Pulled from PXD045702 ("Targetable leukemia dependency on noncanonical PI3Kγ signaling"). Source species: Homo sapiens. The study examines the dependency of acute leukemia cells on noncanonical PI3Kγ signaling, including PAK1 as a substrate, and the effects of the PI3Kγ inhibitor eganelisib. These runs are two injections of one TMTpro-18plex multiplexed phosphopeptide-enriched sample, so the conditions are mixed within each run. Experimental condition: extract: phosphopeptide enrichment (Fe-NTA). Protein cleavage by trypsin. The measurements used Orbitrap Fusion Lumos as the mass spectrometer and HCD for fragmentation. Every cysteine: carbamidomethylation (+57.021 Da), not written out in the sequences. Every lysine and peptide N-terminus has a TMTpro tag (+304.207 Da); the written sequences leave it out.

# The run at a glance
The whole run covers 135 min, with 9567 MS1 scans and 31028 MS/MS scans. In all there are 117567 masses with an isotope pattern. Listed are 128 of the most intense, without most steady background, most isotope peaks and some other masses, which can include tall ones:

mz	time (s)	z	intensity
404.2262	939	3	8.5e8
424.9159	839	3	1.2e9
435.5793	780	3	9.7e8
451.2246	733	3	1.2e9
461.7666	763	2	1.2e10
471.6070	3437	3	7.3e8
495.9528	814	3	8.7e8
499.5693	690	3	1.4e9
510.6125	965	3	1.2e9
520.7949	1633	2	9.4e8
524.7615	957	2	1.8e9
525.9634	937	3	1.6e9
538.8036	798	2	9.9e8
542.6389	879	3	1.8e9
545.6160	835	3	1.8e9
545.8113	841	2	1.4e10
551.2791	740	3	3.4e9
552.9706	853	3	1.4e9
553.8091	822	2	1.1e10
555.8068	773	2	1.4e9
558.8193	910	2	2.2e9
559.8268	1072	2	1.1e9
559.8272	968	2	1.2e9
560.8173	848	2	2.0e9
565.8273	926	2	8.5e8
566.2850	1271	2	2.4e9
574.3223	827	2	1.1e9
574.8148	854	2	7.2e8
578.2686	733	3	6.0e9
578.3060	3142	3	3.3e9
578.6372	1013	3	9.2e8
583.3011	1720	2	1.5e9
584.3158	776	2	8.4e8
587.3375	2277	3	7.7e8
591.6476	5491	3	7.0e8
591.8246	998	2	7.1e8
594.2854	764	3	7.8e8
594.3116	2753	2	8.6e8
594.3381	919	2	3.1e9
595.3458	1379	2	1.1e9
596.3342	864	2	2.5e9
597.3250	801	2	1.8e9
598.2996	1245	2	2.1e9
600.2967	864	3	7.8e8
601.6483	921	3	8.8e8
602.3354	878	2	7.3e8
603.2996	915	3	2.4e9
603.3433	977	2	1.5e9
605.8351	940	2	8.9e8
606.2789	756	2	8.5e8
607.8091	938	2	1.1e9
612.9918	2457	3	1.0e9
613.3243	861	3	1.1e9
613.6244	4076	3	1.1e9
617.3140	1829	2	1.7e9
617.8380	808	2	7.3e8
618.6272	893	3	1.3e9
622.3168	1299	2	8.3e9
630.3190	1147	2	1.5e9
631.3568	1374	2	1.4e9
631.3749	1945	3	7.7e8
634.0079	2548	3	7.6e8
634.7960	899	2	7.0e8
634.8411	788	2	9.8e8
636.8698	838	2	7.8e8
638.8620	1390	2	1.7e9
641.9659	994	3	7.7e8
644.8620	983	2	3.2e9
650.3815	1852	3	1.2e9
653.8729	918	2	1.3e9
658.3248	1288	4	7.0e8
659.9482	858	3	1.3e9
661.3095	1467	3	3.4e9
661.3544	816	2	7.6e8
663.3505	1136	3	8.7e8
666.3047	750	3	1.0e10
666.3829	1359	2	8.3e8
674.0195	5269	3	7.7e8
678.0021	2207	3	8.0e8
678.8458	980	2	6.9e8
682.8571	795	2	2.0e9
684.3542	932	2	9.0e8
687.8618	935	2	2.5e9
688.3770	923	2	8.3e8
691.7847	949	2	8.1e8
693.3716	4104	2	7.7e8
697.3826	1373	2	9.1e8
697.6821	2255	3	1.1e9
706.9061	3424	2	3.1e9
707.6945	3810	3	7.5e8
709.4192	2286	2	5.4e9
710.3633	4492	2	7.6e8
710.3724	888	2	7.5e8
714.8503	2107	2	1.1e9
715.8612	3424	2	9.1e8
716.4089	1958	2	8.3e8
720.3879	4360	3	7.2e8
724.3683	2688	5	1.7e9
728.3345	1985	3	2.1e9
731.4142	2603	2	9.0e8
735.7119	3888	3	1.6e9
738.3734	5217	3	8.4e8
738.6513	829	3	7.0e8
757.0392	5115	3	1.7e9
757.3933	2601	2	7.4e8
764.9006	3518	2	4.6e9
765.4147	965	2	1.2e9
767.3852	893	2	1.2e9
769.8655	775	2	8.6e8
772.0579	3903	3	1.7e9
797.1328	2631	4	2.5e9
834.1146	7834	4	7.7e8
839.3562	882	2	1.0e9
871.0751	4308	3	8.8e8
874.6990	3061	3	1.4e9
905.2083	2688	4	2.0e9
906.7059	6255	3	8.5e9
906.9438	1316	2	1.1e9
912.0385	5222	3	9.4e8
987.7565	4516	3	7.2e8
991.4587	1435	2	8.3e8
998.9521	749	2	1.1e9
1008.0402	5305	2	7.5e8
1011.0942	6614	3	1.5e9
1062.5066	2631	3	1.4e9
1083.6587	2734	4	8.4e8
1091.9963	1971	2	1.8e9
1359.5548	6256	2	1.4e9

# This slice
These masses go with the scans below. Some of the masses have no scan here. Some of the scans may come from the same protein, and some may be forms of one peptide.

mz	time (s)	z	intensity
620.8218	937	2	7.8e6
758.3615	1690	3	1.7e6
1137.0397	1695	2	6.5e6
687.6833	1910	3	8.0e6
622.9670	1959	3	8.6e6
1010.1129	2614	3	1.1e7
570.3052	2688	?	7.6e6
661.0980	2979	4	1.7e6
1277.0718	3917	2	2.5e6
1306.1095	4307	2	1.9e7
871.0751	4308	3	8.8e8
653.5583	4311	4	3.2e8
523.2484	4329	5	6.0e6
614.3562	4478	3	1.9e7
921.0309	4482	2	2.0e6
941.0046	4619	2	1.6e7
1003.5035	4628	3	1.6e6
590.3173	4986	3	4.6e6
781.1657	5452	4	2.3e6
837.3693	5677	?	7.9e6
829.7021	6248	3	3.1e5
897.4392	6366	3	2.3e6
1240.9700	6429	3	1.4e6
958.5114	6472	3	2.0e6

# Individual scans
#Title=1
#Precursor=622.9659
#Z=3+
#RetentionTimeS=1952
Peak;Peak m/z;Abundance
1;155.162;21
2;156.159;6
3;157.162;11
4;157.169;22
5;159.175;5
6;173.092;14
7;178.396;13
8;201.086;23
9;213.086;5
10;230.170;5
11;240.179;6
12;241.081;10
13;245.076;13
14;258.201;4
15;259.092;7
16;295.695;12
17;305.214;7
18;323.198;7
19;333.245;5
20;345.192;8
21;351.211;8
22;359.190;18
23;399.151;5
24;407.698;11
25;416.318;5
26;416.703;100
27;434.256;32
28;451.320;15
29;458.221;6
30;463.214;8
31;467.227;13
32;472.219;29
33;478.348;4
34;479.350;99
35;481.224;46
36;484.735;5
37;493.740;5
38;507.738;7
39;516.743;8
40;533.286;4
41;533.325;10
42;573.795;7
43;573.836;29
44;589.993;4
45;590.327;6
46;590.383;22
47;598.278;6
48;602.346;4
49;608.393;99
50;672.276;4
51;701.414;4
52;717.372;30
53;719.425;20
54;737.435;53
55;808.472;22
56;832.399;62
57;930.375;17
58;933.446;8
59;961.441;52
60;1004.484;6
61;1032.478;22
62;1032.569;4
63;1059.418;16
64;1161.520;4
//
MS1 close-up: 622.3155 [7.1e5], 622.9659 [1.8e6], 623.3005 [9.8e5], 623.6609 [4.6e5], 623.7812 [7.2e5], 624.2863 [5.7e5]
Candidates, best first: unknown

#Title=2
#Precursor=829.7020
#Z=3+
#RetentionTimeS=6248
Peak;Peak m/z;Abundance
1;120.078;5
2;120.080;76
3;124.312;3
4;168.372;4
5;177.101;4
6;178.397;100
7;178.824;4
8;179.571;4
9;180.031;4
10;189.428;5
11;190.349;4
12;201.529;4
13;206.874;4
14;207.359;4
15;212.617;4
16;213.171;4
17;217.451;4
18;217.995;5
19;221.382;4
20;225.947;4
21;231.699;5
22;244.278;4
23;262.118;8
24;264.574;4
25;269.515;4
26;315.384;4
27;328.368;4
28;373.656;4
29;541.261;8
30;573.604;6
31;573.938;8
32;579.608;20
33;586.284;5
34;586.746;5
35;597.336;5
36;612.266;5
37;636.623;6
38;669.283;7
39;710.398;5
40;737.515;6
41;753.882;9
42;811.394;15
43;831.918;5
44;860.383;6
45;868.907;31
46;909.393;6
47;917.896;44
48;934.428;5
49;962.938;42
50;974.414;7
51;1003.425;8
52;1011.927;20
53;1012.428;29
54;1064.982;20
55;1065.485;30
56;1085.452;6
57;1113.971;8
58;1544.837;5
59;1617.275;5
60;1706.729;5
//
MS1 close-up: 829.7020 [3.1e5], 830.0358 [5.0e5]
Candidates, best first: unassigned

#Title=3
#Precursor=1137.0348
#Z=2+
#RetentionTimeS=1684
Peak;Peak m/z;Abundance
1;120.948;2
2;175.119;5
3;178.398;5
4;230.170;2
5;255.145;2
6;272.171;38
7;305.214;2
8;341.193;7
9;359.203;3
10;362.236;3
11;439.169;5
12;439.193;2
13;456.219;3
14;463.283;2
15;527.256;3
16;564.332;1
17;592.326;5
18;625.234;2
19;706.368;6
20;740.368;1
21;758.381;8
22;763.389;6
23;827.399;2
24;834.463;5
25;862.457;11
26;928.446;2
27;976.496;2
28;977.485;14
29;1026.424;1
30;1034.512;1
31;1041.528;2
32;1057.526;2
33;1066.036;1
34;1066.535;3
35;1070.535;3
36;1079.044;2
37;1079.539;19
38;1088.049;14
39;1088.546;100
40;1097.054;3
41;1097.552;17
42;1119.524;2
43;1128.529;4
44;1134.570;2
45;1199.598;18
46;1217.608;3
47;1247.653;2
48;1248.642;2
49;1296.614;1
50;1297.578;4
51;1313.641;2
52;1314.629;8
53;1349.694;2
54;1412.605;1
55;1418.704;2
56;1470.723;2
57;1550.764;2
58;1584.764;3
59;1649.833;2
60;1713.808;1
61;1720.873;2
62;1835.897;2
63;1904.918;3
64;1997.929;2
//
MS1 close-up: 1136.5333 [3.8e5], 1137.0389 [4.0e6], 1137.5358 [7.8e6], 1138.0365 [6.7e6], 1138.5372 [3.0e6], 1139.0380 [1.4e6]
Candidates, best first:
* GTENGVNGTLTSNVADS(ph)PR (0.99)
Source protein: Translocating chain-associated membrane protein 1 (TRAM1, Q15629)
Ion assignments: y1 175.119; y2-NH3 255.145; y2 272.171; intact tag 305.214; y3-H3PO4 341.193; b1 362.236; y3 439.169; y4-H3PO4 456.219; b2 463.283; y5-H3PO4 527.256; a3 564.332; b3 592.326; y5 625.234; b4 706.368; y7-H3PO4 740.368; b5 763.389; y8-H3PO4 827.399; a6 834.463; b6 862.457; y9-H3PO4 928.446; b7 976.496; y9 1026.424; y10-H3PO4 1041.528; precursor-H3PO4^2 1088.049; precursor-NH3^2 1128.529; b9 1134.570; y12-H3PO4 1199.598; b10 1247.653; y12 1297.578; y13-H3PO4 1313.641; b12-NH3 1418.704

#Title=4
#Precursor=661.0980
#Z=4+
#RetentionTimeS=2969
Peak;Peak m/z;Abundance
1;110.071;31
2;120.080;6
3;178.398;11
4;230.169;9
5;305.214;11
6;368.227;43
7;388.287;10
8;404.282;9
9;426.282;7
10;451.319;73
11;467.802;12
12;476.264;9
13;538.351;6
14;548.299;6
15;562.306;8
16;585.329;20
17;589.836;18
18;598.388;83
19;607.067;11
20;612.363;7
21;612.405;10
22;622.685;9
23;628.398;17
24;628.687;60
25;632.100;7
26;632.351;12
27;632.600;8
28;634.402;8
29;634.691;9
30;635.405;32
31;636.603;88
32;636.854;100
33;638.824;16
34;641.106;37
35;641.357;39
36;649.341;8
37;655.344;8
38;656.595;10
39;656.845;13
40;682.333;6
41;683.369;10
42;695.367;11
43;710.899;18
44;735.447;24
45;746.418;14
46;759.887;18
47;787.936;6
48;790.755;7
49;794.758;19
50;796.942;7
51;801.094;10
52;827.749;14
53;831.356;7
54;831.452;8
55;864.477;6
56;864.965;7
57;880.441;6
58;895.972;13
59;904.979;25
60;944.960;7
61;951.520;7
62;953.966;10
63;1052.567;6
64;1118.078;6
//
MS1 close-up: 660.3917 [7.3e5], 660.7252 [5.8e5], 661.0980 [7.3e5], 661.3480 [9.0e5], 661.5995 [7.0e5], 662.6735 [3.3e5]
Candidates, best first:
* NKT(ph)EDLEATSEHFK (0.99)
Source protein: Vesicle-associated membrane protein 8 (VAMP8, Q9BV40)
Ion assignments: immonium H 110.071; immonium F 120.080; intact tag 305.214; y3^2 368.227; b2^2 426.282; y1 451.319; b3-H3PO4^2 467.802; y5^2 476.264; y7^2 562.306; b5-H3PO4^2 589.836; y2 598.388; precursor-H3PO4^4 636.603; precursor-H3PO4^4 M+1 636.854; b5^2 638.824; precursor-H2O^4 656.595; precursor-NH3^4 656.845; y9^2 683.369; b6^2 695.367; b7-H3PO4^2 710.899; y3 735.447; b8-H3PO4^2 746.418; b7^2 759.887; b9-H3PO4^2 796.942; b10-H2O^2 880.441; b11-H3PO4^2 904.979; b11-H2O^2 944.960; y5 951.520; b11^2 953.966; y6 1052.567

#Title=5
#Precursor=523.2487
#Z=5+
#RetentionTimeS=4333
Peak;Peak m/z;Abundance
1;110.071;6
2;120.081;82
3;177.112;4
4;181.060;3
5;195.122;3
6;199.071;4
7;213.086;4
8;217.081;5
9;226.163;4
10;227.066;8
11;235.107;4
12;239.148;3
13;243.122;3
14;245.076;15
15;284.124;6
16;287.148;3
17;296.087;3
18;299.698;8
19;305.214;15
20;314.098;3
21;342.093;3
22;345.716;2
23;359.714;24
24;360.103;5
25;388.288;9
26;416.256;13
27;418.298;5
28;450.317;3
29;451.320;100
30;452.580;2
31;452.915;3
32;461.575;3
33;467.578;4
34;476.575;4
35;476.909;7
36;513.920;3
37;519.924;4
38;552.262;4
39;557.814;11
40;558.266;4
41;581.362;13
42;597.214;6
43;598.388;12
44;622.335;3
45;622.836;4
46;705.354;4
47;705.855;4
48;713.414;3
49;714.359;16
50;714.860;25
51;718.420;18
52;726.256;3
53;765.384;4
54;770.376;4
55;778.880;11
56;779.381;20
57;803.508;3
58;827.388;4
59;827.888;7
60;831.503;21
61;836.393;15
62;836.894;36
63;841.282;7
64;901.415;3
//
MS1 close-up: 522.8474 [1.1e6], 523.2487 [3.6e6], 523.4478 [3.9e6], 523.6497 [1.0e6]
Candidates, best first:
* IYHLPDAES(ph)DEDEDFK at M+1 (0.99)
Source protein: Septin-2 (SEPTIN2, Q15019)
Ion assignments: immonium H 110.071; immonium F 120.081; internal PD 213.086; internal DE-CO 217.081; y1^2 226.163; internal DE-H2O 227.066; internal DE 245.076; internal PDA 284.124; y2^2 299.698; intact tag 305.214; internal DED-H2O 342.093; b3^2 359.714; internal DED 360.103; b4^2 416.256; b1 418.298; y1 451.320; b7^2 557.814; b2 581.362; y2 598.388; b8^2 622.335; b8^2 M+1 622.836; y3 713.414; b10-H3PO4^2 714.359; b10-H3PO4^2 M+1 714.860; b3 718.420; b11-H3PO4^2 778.880; b11-H3PO4^2 M+1 779.381; a4 803.508; b4 831.503; b12-H3PO4^2 836.393; b12-H3PO4^2 M+1 836.894

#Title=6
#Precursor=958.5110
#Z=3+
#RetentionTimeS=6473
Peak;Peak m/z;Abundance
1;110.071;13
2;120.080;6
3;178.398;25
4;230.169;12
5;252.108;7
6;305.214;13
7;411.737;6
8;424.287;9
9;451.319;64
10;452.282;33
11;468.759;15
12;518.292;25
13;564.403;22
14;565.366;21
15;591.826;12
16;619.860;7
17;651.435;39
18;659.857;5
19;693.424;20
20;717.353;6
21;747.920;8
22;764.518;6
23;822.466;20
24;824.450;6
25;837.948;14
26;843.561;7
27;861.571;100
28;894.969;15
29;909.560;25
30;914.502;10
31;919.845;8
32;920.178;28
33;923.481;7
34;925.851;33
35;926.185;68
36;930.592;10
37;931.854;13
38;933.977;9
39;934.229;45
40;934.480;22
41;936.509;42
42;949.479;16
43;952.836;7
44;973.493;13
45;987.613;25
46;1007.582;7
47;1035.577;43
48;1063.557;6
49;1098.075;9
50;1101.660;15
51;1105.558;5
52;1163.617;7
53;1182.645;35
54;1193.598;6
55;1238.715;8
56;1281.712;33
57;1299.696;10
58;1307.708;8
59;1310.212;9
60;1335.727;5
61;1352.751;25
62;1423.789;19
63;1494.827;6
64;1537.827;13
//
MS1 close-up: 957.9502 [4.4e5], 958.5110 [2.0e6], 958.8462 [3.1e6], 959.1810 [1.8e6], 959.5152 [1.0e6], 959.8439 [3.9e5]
Candidates, best first:
* FIQENVFVAANHNGS(ph)PLSIK (0.99)
Source protein: Uridine 5'-monophosphate synthase (UMPS, P11172)
Ion assignments: immonium H 110.071; immonium F 120.080; internal NH 252.108; intact tag 305.214; a1 424.287; y1 451.319; b1 452.282; y2 564.403; b2 565.366; y9-H3PO4^2 619.860; y3 651.435; b3 693.424; y10-NH3^2 717.353; y12-H3PO4^2 747.920; y4 764.518; b4 822.466; b12^2 837.948; y5-H2O 843.561; y5 861.571; b13^2 894.969; b14^2 923.481; precursor-H3PO4^3 925.851; precursor-H3PO4^3 M+1 926.185; y6-H3PO4 930.592; b5 936.509; precursor-NH3^3 952.836; y7-H3PO4 987.613; a6 1007.582; b6 1035.577; y8-H3PO4 1101.660; b7 1182.645; y9-H3PO4 1238.715; b8 1281.712; b9-NH3 1335.727; b9 1352.751; b10 1423.789; y12-H3PO4 1494.827; b11 1537.827

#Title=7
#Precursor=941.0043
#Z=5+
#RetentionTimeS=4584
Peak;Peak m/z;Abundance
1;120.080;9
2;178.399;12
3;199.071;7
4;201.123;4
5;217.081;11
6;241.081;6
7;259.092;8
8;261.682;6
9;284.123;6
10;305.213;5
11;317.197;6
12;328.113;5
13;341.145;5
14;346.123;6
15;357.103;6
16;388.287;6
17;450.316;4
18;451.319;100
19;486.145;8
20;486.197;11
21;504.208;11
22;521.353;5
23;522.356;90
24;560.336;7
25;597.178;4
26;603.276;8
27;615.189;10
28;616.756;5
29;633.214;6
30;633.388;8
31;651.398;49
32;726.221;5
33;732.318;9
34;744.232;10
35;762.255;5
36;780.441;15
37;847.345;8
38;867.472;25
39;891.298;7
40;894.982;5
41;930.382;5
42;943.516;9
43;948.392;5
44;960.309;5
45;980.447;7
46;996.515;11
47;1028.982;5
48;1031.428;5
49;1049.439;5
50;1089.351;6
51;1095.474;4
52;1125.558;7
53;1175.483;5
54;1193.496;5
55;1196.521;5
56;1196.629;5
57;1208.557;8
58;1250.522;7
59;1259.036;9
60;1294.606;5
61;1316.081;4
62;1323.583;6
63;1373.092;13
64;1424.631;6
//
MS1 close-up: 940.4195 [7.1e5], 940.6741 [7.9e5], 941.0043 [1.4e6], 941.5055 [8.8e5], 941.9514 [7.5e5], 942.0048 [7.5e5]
Candidates, best first: none found

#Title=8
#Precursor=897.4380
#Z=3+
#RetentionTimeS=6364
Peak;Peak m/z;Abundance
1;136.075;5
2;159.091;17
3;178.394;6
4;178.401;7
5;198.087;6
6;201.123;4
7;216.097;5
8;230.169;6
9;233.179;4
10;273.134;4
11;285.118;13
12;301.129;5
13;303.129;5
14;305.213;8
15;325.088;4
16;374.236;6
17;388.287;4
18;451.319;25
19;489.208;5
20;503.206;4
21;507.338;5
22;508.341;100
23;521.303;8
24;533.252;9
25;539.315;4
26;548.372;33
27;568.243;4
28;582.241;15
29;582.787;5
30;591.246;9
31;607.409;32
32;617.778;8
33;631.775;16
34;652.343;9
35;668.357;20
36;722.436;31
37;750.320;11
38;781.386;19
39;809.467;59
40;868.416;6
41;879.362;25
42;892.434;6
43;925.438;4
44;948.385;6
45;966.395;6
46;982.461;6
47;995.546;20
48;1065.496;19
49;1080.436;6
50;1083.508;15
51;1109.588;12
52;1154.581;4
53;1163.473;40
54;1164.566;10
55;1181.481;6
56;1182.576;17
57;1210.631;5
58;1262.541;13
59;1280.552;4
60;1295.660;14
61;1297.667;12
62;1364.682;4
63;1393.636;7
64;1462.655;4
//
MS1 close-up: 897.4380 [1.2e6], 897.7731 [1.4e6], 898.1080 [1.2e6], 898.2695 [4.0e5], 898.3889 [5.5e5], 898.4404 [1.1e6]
Candidates, best first:
* S(ph)FMESGGTVLSTNWSDVGK (0.99)
Source protein: Protein SGT1 homolog (SUGT1, Q9Y2Z0)
Ion assignments: immonium W 159.091; internal TN-H2O 198.087; internal TV 201.123; internal TN 216.097; internal NW-CO 273.134; internal STN-H2O 285.118; internal NW 301.129; internal STN 303.129; intact tag 305.213; y1 451.319; internal STNW 489.208; y2 508.341; b2-H3PO4 521.303; y3 607.409; b3-H3PO4 652.343; y4 722.436; b3 750.320; b4-H3PO4 781.386; y5 809.467; b5-H3PO4 868.416; b4 879.362; b6-H3PO4 925.438; b5-H2O 948.385; b5 966.395; b7-H3PO4 982.461; y6 995.546; b7 1080.436; b8-H3PO4 1083.508; y7 1109.588; b8-H2O 1163.473; b8 1181.481; b9-H3PO4 1182.576; y8 1210.631; b9-H2O 1262.541; b9 1280.552; b10-H3PO4 1295.660; y9 1297.667; b10 1393.636; b11-H2O 1462.655

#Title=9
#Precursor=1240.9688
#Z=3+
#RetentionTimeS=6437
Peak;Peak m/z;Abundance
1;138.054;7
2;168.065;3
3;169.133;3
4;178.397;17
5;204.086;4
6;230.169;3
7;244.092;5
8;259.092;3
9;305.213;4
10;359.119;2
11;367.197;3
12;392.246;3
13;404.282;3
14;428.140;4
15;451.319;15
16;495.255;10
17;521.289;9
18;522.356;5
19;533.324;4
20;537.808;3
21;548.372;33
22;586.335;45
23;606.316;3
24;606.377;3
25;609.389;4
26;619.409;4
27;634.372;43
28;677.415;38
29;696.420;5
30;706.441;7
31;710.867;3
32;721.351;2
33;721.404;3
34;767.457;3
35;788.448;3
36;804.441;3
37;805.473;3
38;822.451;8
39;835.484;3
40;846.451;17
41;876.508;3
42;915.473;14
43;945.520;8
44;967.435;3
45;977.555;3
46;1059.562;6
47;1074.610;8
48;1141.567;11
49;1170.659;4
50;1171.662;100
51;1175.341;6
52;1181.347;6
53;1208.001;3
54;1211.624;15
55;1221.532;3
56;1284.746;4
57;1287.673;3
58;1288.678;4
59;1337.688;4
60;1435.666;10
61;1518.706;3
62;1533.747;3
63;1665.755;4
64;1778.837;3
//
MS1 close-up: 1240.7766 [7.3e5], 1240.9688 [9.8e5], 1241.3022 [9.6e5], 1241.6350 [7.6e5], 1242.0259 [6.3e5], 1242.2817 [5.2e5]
Candidates, best first:
* SELPDS(ph)PEPVTEINEDSVLIPPTAQPEK at M+1 (0.98)
Source protein: Partner and localizer of BRCA2 (PALB2, Q86YC2)
Ion assignments: internal NE 244.092; intact tag 305.213; internal NED 359.119; internal PPTA 367.197; b1 392.246; y1 451.319; internal PPTAQ 495.255; b2 521.289; y7^2 537.808; y8^2 586.335; a3 606.377; b3 634.372; y3 677.415; y4-NH3 788.448; y4 805.473; b5 846.451; y5 876.508; b6-H3PO4 915.473; y6 977.555; y7 1074.610; b8-H3PO4 1141.567; y8 1171.662; b8-H2O 1221.532; y9 1284.746; b10-H3PO4 1337.688; b10 1435.666; b11-H2O 1518.706; b12 1665.755; b13 1778.837

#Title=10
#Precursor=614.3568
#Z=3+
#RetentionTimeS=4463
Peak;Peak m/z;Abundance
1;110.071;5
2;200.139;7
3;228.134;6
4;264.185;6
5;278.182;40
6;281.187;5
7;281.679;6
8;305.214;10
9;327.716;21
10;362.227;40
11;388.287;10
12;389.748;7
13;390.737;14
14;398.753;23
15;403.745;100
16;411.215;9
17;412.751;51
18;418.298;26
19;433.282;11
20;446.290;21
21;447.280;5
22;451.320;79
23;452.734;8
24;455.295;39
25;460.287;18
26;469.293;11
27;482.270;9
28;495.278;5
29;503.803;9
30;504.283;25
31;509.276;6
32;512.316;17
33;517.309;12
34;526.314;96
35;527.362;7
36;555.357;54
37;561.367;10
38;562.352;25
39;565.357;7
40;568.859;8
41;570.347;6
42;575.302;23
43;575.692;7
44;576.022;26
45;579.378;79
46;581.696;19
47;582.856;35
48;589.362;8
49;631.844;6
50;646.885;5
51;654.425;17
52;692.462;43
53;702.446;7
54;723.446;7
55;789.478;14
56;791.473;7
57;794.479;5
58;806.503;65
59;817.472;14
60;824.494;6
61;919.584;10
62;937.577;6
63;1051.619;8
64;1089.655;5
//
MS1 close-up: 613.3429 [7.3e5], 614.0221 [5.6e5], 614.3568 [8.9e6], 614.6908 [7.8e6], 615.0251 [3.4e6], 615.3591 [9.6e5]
Candidates, best first:
* LHVS(ph)TINLQK (0.99)
Source protein: Serine/threonine-protein kinase mTOR (MTOR, P42345)
Ion assignments: immonium H 110.071; internal IN-CO 200.139; internal IN 228.134; b2^2 278.182; y2-NH3^2 281.679; intact tag 305.214; b3^2 327.716; b4-H3PO4^2 362.227; b4^2 411.215; b5-H3PO4^2 412.751; b1 418.298; y1 451.320; b5-H2O^2 452.734; b6-H3PO4^2 469.293; b6-H2O^2 509.276; b7-H3PO4^2 526.314; a2 527.362; b2 555.357; y2-H2O 561.367; y2-NH3 562.352; b7^2 575.302; y2 579.378; precursor-H3PO4^3 581.696; b8-H3PO4^2 582.856; b8^2 631.844; b9-H3PO4^2 646.885; b3 654.425; y3 692.462; b4-H3PO4 723.446; y4-NH3 789.478; y4 806.503; b5-H3PO4 824.494; y5 919.584; b6-H3PO4 937.577; b7-H3PO4 1051.619; y7-H3PO4 1089.655

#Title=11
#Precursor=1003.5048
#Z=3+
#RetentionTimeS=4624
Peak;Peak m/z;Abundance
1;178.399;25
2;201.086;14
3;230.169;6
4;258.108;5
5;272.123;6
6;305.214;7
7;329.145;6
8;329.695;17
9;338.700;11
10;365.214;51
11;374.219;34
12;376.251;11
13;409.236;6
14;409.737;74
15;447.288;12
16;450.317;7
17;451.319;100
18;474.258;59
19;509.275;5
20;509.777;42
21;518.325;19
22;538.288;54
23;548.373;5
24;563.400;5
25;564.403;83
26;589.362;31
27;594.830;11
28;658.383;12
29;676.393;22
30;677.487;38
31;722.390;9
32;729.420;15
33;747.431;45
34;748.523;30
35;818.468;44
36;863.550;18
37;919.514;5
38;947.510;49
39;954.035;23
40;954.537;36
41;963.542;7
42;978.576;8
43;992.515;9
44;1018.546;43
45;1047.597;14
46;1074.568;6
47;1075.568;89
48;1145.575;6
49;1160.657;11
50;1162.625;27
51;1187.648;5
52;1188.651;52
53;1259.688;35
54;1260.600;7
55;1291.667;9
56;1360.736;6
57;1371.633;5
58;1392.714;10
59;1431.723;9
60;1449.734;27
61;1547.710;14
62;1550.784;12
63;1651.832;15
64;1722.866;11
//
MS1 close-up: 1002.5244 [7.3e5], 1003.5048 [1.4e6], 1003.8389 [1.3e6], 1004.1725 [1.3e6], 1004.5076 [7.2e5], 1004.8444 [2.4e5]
Candidates, best first:
* AAAASAAEAGIATTGTEDS(ph)DDALLK (0.99)
Source protein: 26S proteasome non-ATPase regulatory subunit 4 (PSMD4, P55036) (or a close relative)
Ion assignments: internal AE 201.086; internal EAG 258.108; internal AAE 272.123; intact tag 305.214; internal AEAG 329.145; b1 376.251; b2 447.288; y1 451.319; b3 518.325; y2 564.403; b4 589.362; b5-H2O 658.383; b5 676.393; y3 677.487; b6-H2O 729.420; b6 747.431; y4 748.523; b7 818.468; y5 863.550; a8 919.514; b8 947.510; y6 978.576; b9 1018.546; y7-H3PO4 1047.597; b10 1075.568; y7 1145.575; a11 1160.657; y8-H3PO4 1162.625; b11 1188.651; b12 1259.688; y8 1260.600; y9-H3PO4 1291.667; b13 1360.736; y9-H2O 1371.633; y10-H3PO4 1392.714; y11-H3PO4 1449.734; y11 1547.710; y12-H3PO4 1550.784; y13-H3PO4 1651.832; y14-H3PO4 1722.866

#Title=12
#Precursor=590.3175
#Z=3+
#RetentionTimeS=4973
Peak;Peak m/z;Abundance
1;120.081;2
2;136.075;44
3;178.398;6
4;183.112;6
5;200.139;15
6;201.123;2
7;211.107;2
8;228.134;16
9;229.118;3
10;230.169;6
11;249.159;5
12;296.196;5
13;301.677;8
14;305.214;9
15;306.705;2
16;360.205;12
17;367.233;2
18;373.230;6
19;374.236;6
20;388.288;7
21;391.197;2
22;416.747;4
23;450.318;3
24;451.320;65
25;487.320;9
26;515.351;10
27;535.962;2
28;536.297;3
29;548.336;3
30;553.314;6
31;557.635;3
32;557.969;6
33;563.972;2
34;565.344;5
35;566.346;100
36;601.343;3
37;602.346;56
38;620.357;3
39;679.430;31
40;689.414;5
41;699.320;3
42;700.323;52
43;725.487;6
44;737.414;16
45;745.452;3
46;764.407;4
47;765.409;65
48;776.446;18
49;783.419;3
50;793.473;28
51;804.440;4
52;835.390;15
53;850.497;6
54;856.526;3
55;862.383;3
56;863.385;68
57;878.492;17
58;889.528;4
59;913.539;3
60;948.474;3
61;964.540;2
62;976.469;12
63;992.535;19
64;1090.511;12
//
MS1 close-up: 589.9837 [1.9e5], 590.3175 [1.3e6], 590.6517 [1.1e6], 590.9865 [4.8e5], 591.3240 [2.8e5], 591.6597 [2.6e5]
Candidates, best first:
* S(ph)LDYLNLDK (0.99)
Source protein: Macrophage immunometabolism regulator (MACIR, Q96GV9)
Ion assignments: immonium Y 136.075; internal LN-CO 200.139; internal LD-CO 201.123; internal LN 228.134; internal LD 229.118; intact tag 305.214; internal YLN 391.197; y1 451.320; b2-H3PO4 487.320; y2-H2O 548.336; y2 566.346; b3-H3PO4 602.346; y3 679.430; b3 700.323; b4-H3PO4 765.409; y4-NH3 776.446; y4 793.473; a4 835.390; b4 863.385; b5-H3PO4 878.492; y5-NH3 889.528; a5 948.474; b5 976.469; b6-H3PO4 992.535; b6 1090.511

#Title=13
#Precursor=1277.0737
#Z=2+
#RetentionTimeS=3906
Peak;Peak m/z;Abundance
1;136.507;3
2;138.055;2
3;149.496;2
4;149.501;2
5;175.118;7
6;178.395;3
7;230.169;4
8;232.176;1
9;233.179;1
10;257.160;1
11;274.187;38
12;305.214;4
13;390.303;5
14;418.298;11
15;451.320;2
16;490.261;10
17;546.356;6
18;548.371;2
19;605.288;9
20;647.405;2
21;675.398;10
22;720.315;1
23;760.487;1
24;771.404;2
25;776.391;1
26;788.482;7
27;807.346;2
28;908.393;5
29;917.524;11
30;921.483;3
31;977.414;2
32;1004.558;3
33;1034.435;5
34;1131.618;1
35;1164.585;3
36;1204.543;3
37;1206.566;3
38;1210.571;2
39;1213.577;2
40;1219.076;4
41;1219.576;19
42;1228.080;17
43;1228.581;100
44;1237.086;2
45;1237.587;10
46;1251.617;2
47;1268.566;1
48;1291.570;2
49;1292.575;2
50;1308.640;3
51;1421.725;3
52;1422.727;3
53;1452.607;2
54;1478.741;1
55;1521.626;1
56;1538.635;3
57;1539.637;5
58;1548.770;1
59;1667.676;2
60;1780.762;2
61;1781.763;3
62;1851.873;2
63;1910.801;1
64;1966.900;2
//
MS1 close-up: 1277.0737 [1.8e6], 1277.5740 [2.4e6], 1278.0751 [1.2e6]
Candidates, best first:
* LQELESCSGLGS(ph)TSDDTDVR (0.98)
Source protein: GTPase-activating protein and VPS9 domain-containing protein 1 (GAPVD1, Q14C86)
Ion assignments: y1 175.118; y2-NH3 257.160; y2 274.187; intact tag 305.214; a1 390.303; b1 418.298; y4 490.261; b2 546.356; y5 605.288; a3 647.405; b3 675.398; y6 720.315; a4 760.487; b4 788.482; y7 807.346; y8 908.393; b5 917.524; y9-H3PO4 977.414; b6 1004.558; y10-H3PO4 1034.435; b7 1164.585; y12-H3PO4 1204.543; precursor-H3PO4^2 1228.080; b8 1251.617; precursor-NH3^2 1268.566; y13-H3PO4 1291.570; y13-H3PO4 M+1 1292.575; b9 1308.640; b10 1421.725; b10 M+1 1422.727; b11 1478.741; y15-H3PO4 1538.635; y15-H3PO4 M+1 1539.637; y16-H3PO4 1667.676; y17-H3PO4 1780.762; y17-H3PO4 M+1 1781.763

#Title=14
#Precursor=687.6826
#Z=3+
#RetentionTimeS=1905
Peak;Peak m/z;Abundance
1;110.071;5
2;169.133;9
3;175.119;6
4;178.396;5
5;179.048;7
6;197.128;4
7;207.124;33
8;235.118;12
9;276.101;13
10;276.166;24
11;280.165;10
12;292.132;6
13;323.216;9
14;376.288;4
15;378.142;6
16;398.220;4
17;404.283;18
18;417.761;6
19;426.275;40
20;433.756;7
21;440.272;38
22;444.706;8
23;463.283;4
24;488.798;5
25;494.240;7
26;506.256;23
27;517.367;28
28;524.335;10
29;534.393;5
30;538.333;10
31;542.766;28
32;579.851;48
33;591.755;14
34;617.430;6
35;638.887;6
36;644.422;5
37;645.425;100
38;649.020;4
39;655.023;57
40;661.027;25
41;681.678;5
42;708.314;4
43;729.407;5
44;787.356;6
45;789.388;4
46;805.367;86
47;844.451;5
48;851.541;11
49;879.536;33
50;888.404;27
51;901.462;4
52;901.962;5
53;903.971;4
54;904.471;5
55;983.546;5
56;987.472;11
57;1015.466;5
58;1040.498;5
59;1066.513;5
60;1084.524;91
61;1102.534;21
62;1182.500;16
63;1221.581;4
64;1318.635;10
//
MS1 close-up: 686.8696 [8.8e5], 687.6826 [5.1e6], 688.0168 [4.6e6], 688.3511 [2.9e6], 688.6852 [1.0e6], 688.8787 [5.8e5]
Candidates, best first:
* VLQPHPVT(ph)PSDTETR (0.99)
Source protein: Gem-associated protein 4 (GEMIN4, P57678)
Ion assignments: immonium H 110.071; internal PV-CO 169.133; y1 175.119; internal PV 197.128; internal PH-CO 207.124; internal PH 235.118; y2 276.166; a1 376.288; internal PVT(ph) 378.142; b1 404.283; b5^2 440.272; y8-H3PO4^2 444.706; b6^2 488.798; y9-H3PO4^2 494.240; y4 506.256; b2 517.367; b7^2 538.333; y10-H3PO4^2 542.766; b8-H3PO4^2 579.851; y10^2 591.755; a3 617.430; b3 645.425; precursor-H3PO4^3 655.023; precursor-H2O^3 681.678; y6 708.314; b11-H3PO4^2 729.407; y7-H2O 787.356; y7 805.367; b13-H3PO4^2 844.451; a5 851.541; b5 879.536; y8-H3PO4 888.404; y9-H3PO4 987.472; y10-H3PO4 1084.524; y10 1182.500; y11-H3PO4 1221.581; y12-H3PO4 1318.635

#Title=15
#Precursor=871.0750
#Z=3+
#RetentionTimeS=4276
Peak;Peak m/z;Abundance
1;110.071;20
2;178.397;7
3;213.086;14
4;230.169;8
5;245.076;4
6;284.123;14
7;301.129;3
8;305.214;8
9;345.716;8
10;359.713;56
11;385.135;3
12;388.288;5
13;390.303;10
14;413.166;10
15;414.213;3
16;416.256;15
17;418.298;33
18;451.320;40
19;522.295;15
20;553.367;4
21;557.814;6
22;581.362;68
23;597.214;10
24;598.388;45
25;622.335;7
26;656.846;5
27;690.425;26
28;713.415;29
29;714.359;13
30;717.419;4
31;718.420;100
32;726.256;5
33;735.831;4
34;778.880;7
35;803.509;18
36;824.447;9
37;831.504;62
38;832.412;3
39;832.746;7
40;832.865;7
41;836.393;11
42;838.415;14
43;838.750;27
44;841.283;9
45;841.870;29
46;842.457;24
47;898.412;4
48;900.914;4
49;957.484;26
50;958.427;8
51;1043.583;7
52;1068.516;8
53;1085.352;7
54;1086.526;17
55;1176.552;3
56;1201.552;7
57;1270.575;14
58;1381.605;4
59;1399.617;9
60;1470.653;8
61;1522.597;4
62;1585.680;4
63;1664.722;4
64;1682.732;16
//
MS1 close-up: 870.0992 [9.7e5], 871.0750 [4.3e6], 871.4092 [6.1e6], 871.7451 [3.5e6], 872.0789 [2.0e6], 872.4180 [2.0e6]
Candidates, best first:
* IYHLPDAES(ph)DEDEDFK (0.99)
Source protein: Septin-2 (SEPTIN2, Q15019)
Ion assignments: immonium H 110.071; internal PD 213.086; internal DE 245.076; internal PDA 284.123; internal YH 301.129; intact tag 305.214; b3^2 359.713; a1 390.303; internal PDAE 413.166; internal YHL 414.213; b4^2 416.256; b1 418.298; y1 451.320; b6^2 522.295; a2 553.367; b7^2 557.814; b2 581.362; y2 598.388; b8^2 622.335; b9-H3PO4^2 656.846; a3 690.425; y3 713.415; b10-H3PO4^2 714.359; b3 718.420; y10-H3PO4^2 735.831; b11-H3PO4^2 778.880; a4 803.509; y4-H2O 824.447; b4 831.504; b12-H3PO4^2 836.393; precursor-H3PO4^3 838.415; precursor-H3PO4^3 M+1 838.750; y12-H3PO4^2 841.870; y4 842.457; y13-H3PO4^2 898.412; b13-H3PO4^2 900.914; y5 957.484; b14-H3PO4^2 958.427; b6 1043.583; y6-H2O 1068.516; y6 1086.526; y7 1201.552; y8-H3PO4 1270.575; y9-H3PO4 1399.617; y10-H3PO4 1470.653; y11-H3PO4 1585.680; y12-H3PO4 1682.732

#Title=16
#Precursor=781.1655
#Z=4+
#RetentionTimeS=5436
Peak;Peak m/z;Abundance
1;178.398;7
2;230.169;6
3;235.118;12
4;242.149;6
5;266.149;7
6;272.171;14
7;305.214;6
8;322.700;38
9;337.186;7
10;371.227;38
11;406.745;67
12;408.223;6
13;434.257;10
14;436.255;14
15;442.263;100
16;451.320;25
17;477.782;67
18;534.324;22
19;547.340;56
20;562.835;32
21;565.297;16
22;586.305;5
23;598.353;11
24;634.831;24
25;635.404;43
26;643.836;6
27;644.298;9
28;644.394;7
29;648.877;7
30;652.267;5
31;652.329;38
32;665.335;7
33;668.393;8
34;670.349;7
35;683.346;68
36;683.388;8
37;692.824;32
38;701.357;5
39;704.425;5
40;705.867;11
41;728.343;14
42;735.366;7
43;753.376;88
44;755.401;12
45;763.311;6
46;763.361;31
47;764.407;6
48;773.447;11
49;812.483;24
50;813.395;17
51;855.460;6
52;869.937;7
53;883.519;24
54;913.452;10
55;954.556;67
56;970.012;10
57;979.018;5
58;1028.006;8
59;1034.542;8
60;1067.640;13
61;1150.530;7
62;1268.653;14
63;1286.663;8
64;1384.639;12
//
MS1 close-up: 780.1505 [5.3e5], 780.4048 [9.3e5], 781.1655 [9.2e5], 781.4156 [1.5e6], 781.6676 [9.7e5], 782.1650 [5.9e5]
Candidates, best first:
* ELPPAAAIGATSLVAAPHSSSSS(ph)PSK (0.70)
* ELPPAAAIGATSLVAAPHS(ph)SSSSPSK (0.10)
* ELPPAAAIGATSLVAAPHSSS(ph)SSPSK (0.05)
* ELPPAAAIGATSLVAAPHSS(ph)SSSPSK (0.05)
Positional isomers that this scan does not fully resolve.
Source protein: GTPase-activating protein and VPS9 domain-containing protein 1 (GAPVD1, Q14C86)
Ion assignments, taking the likeliest candidate: internal AIG 242.149; internal PPA 266.149; intact tag 305.214; internal PPAA 337.186; internal SLVA 371.227; internal PPAAA 408.223; b1 434.257; y1 451.320; b2 547.340; y3 635.404; y10-H3PO4^2 643.836; y9^2 644.298; b3 644.394; y10^2 692.824; y4-H3PO4 704.425; y11^2 728.343; y13-H3PO4^2 764.407; b5 812.483; y13^2 813.395; y14^2 869.937; b6 883.519; y15^2 913.452; b7 954.556; y18-H3PO4^2 979.018; y18^2 1028.006; b8 1067.640; y8 1150.530; y10-H3PO4 1286.663; y10 1384.639

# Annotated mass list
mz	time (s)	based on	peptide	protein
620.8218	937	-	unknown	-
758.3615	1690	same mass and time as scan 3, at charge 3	GTENGVNGTLTSNVADS(ph)PR	TRAM1
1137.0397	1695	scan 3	GTENGVNGTLTSNVADS(ph)PR	TRAM1
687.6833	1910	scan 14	VLQPHPVT(ph)PSDTETR	GEMIN4
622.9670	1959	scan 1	unknown	-
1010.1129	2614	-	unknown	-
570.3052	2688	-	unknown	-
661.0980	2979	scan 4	NKT(ph)EDLEATSEHFK	VAMP8
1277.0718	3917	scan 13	LQELESCSGLGS(ph)TSDDTDVR	GAPVD1
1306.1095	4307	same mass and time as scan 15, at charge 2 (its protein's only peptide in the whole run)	IYHLPDAES(ph)DEDEDFK	SEPTIN2 (rests on one peptide)
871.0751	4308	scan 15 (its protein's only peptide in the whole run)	IYHLPDAES(ph)DEDEDFK	SEPTIN2 (rests on one peptide)
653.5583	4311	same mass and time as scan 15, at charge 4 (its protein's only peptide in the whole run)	IYHLPDAES(ph)DEDEDFK	SEPTIN2 (rests on one peptide)
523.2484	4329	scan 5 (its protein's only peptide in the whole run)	IYHLPDAES(ph)DEDEDFK at M+1	SEPTIN2 (rests on one peptide)
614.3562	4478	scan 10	LHVS(ph)TINLQK	MTOR
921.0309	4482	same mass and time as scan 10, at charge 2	LHVS(ph)TINLQK	MTOR
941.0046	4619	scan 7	unknown	-
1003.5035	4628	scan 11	AAAASAAEAGIATTGTEDS(ph)DDALLK	PSMD4 (or a close relative)
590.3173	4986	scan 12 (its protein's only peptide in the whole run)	S(ph)LDYLNLDK	MACIR (rests on one peptide)
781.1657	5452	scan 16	ELPPAAAIGATSLVAAPHSSSSS(ph)PSK (site uncertain)	GAPVD1
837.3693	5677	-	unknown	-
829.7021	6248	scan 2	unknown	-
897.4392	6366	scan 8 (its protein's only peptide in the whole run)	S(ph)FMESGGTVLSTNWSDVGK	SUGT1 (rests on one peptide)
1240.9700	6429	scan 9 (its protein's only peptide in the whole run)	SELPDS(ph)PEPVTEINEDSVLIPPTAQPEK at M+1	PALB2 (rests on one peptide)
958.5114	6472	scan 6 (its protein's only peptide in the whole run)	FIQENVFVAANHNGS(ph)PLSIK	UMPS (rests on one peptide)

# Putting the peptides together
- Scans 13 and 16: 2 peptides of GTPase-activating protein and VPS9 domain-containing protein 1 (GAPVD1, Q14C86). These scans cover residues 735-754 and 928-953 of its 1478 residues.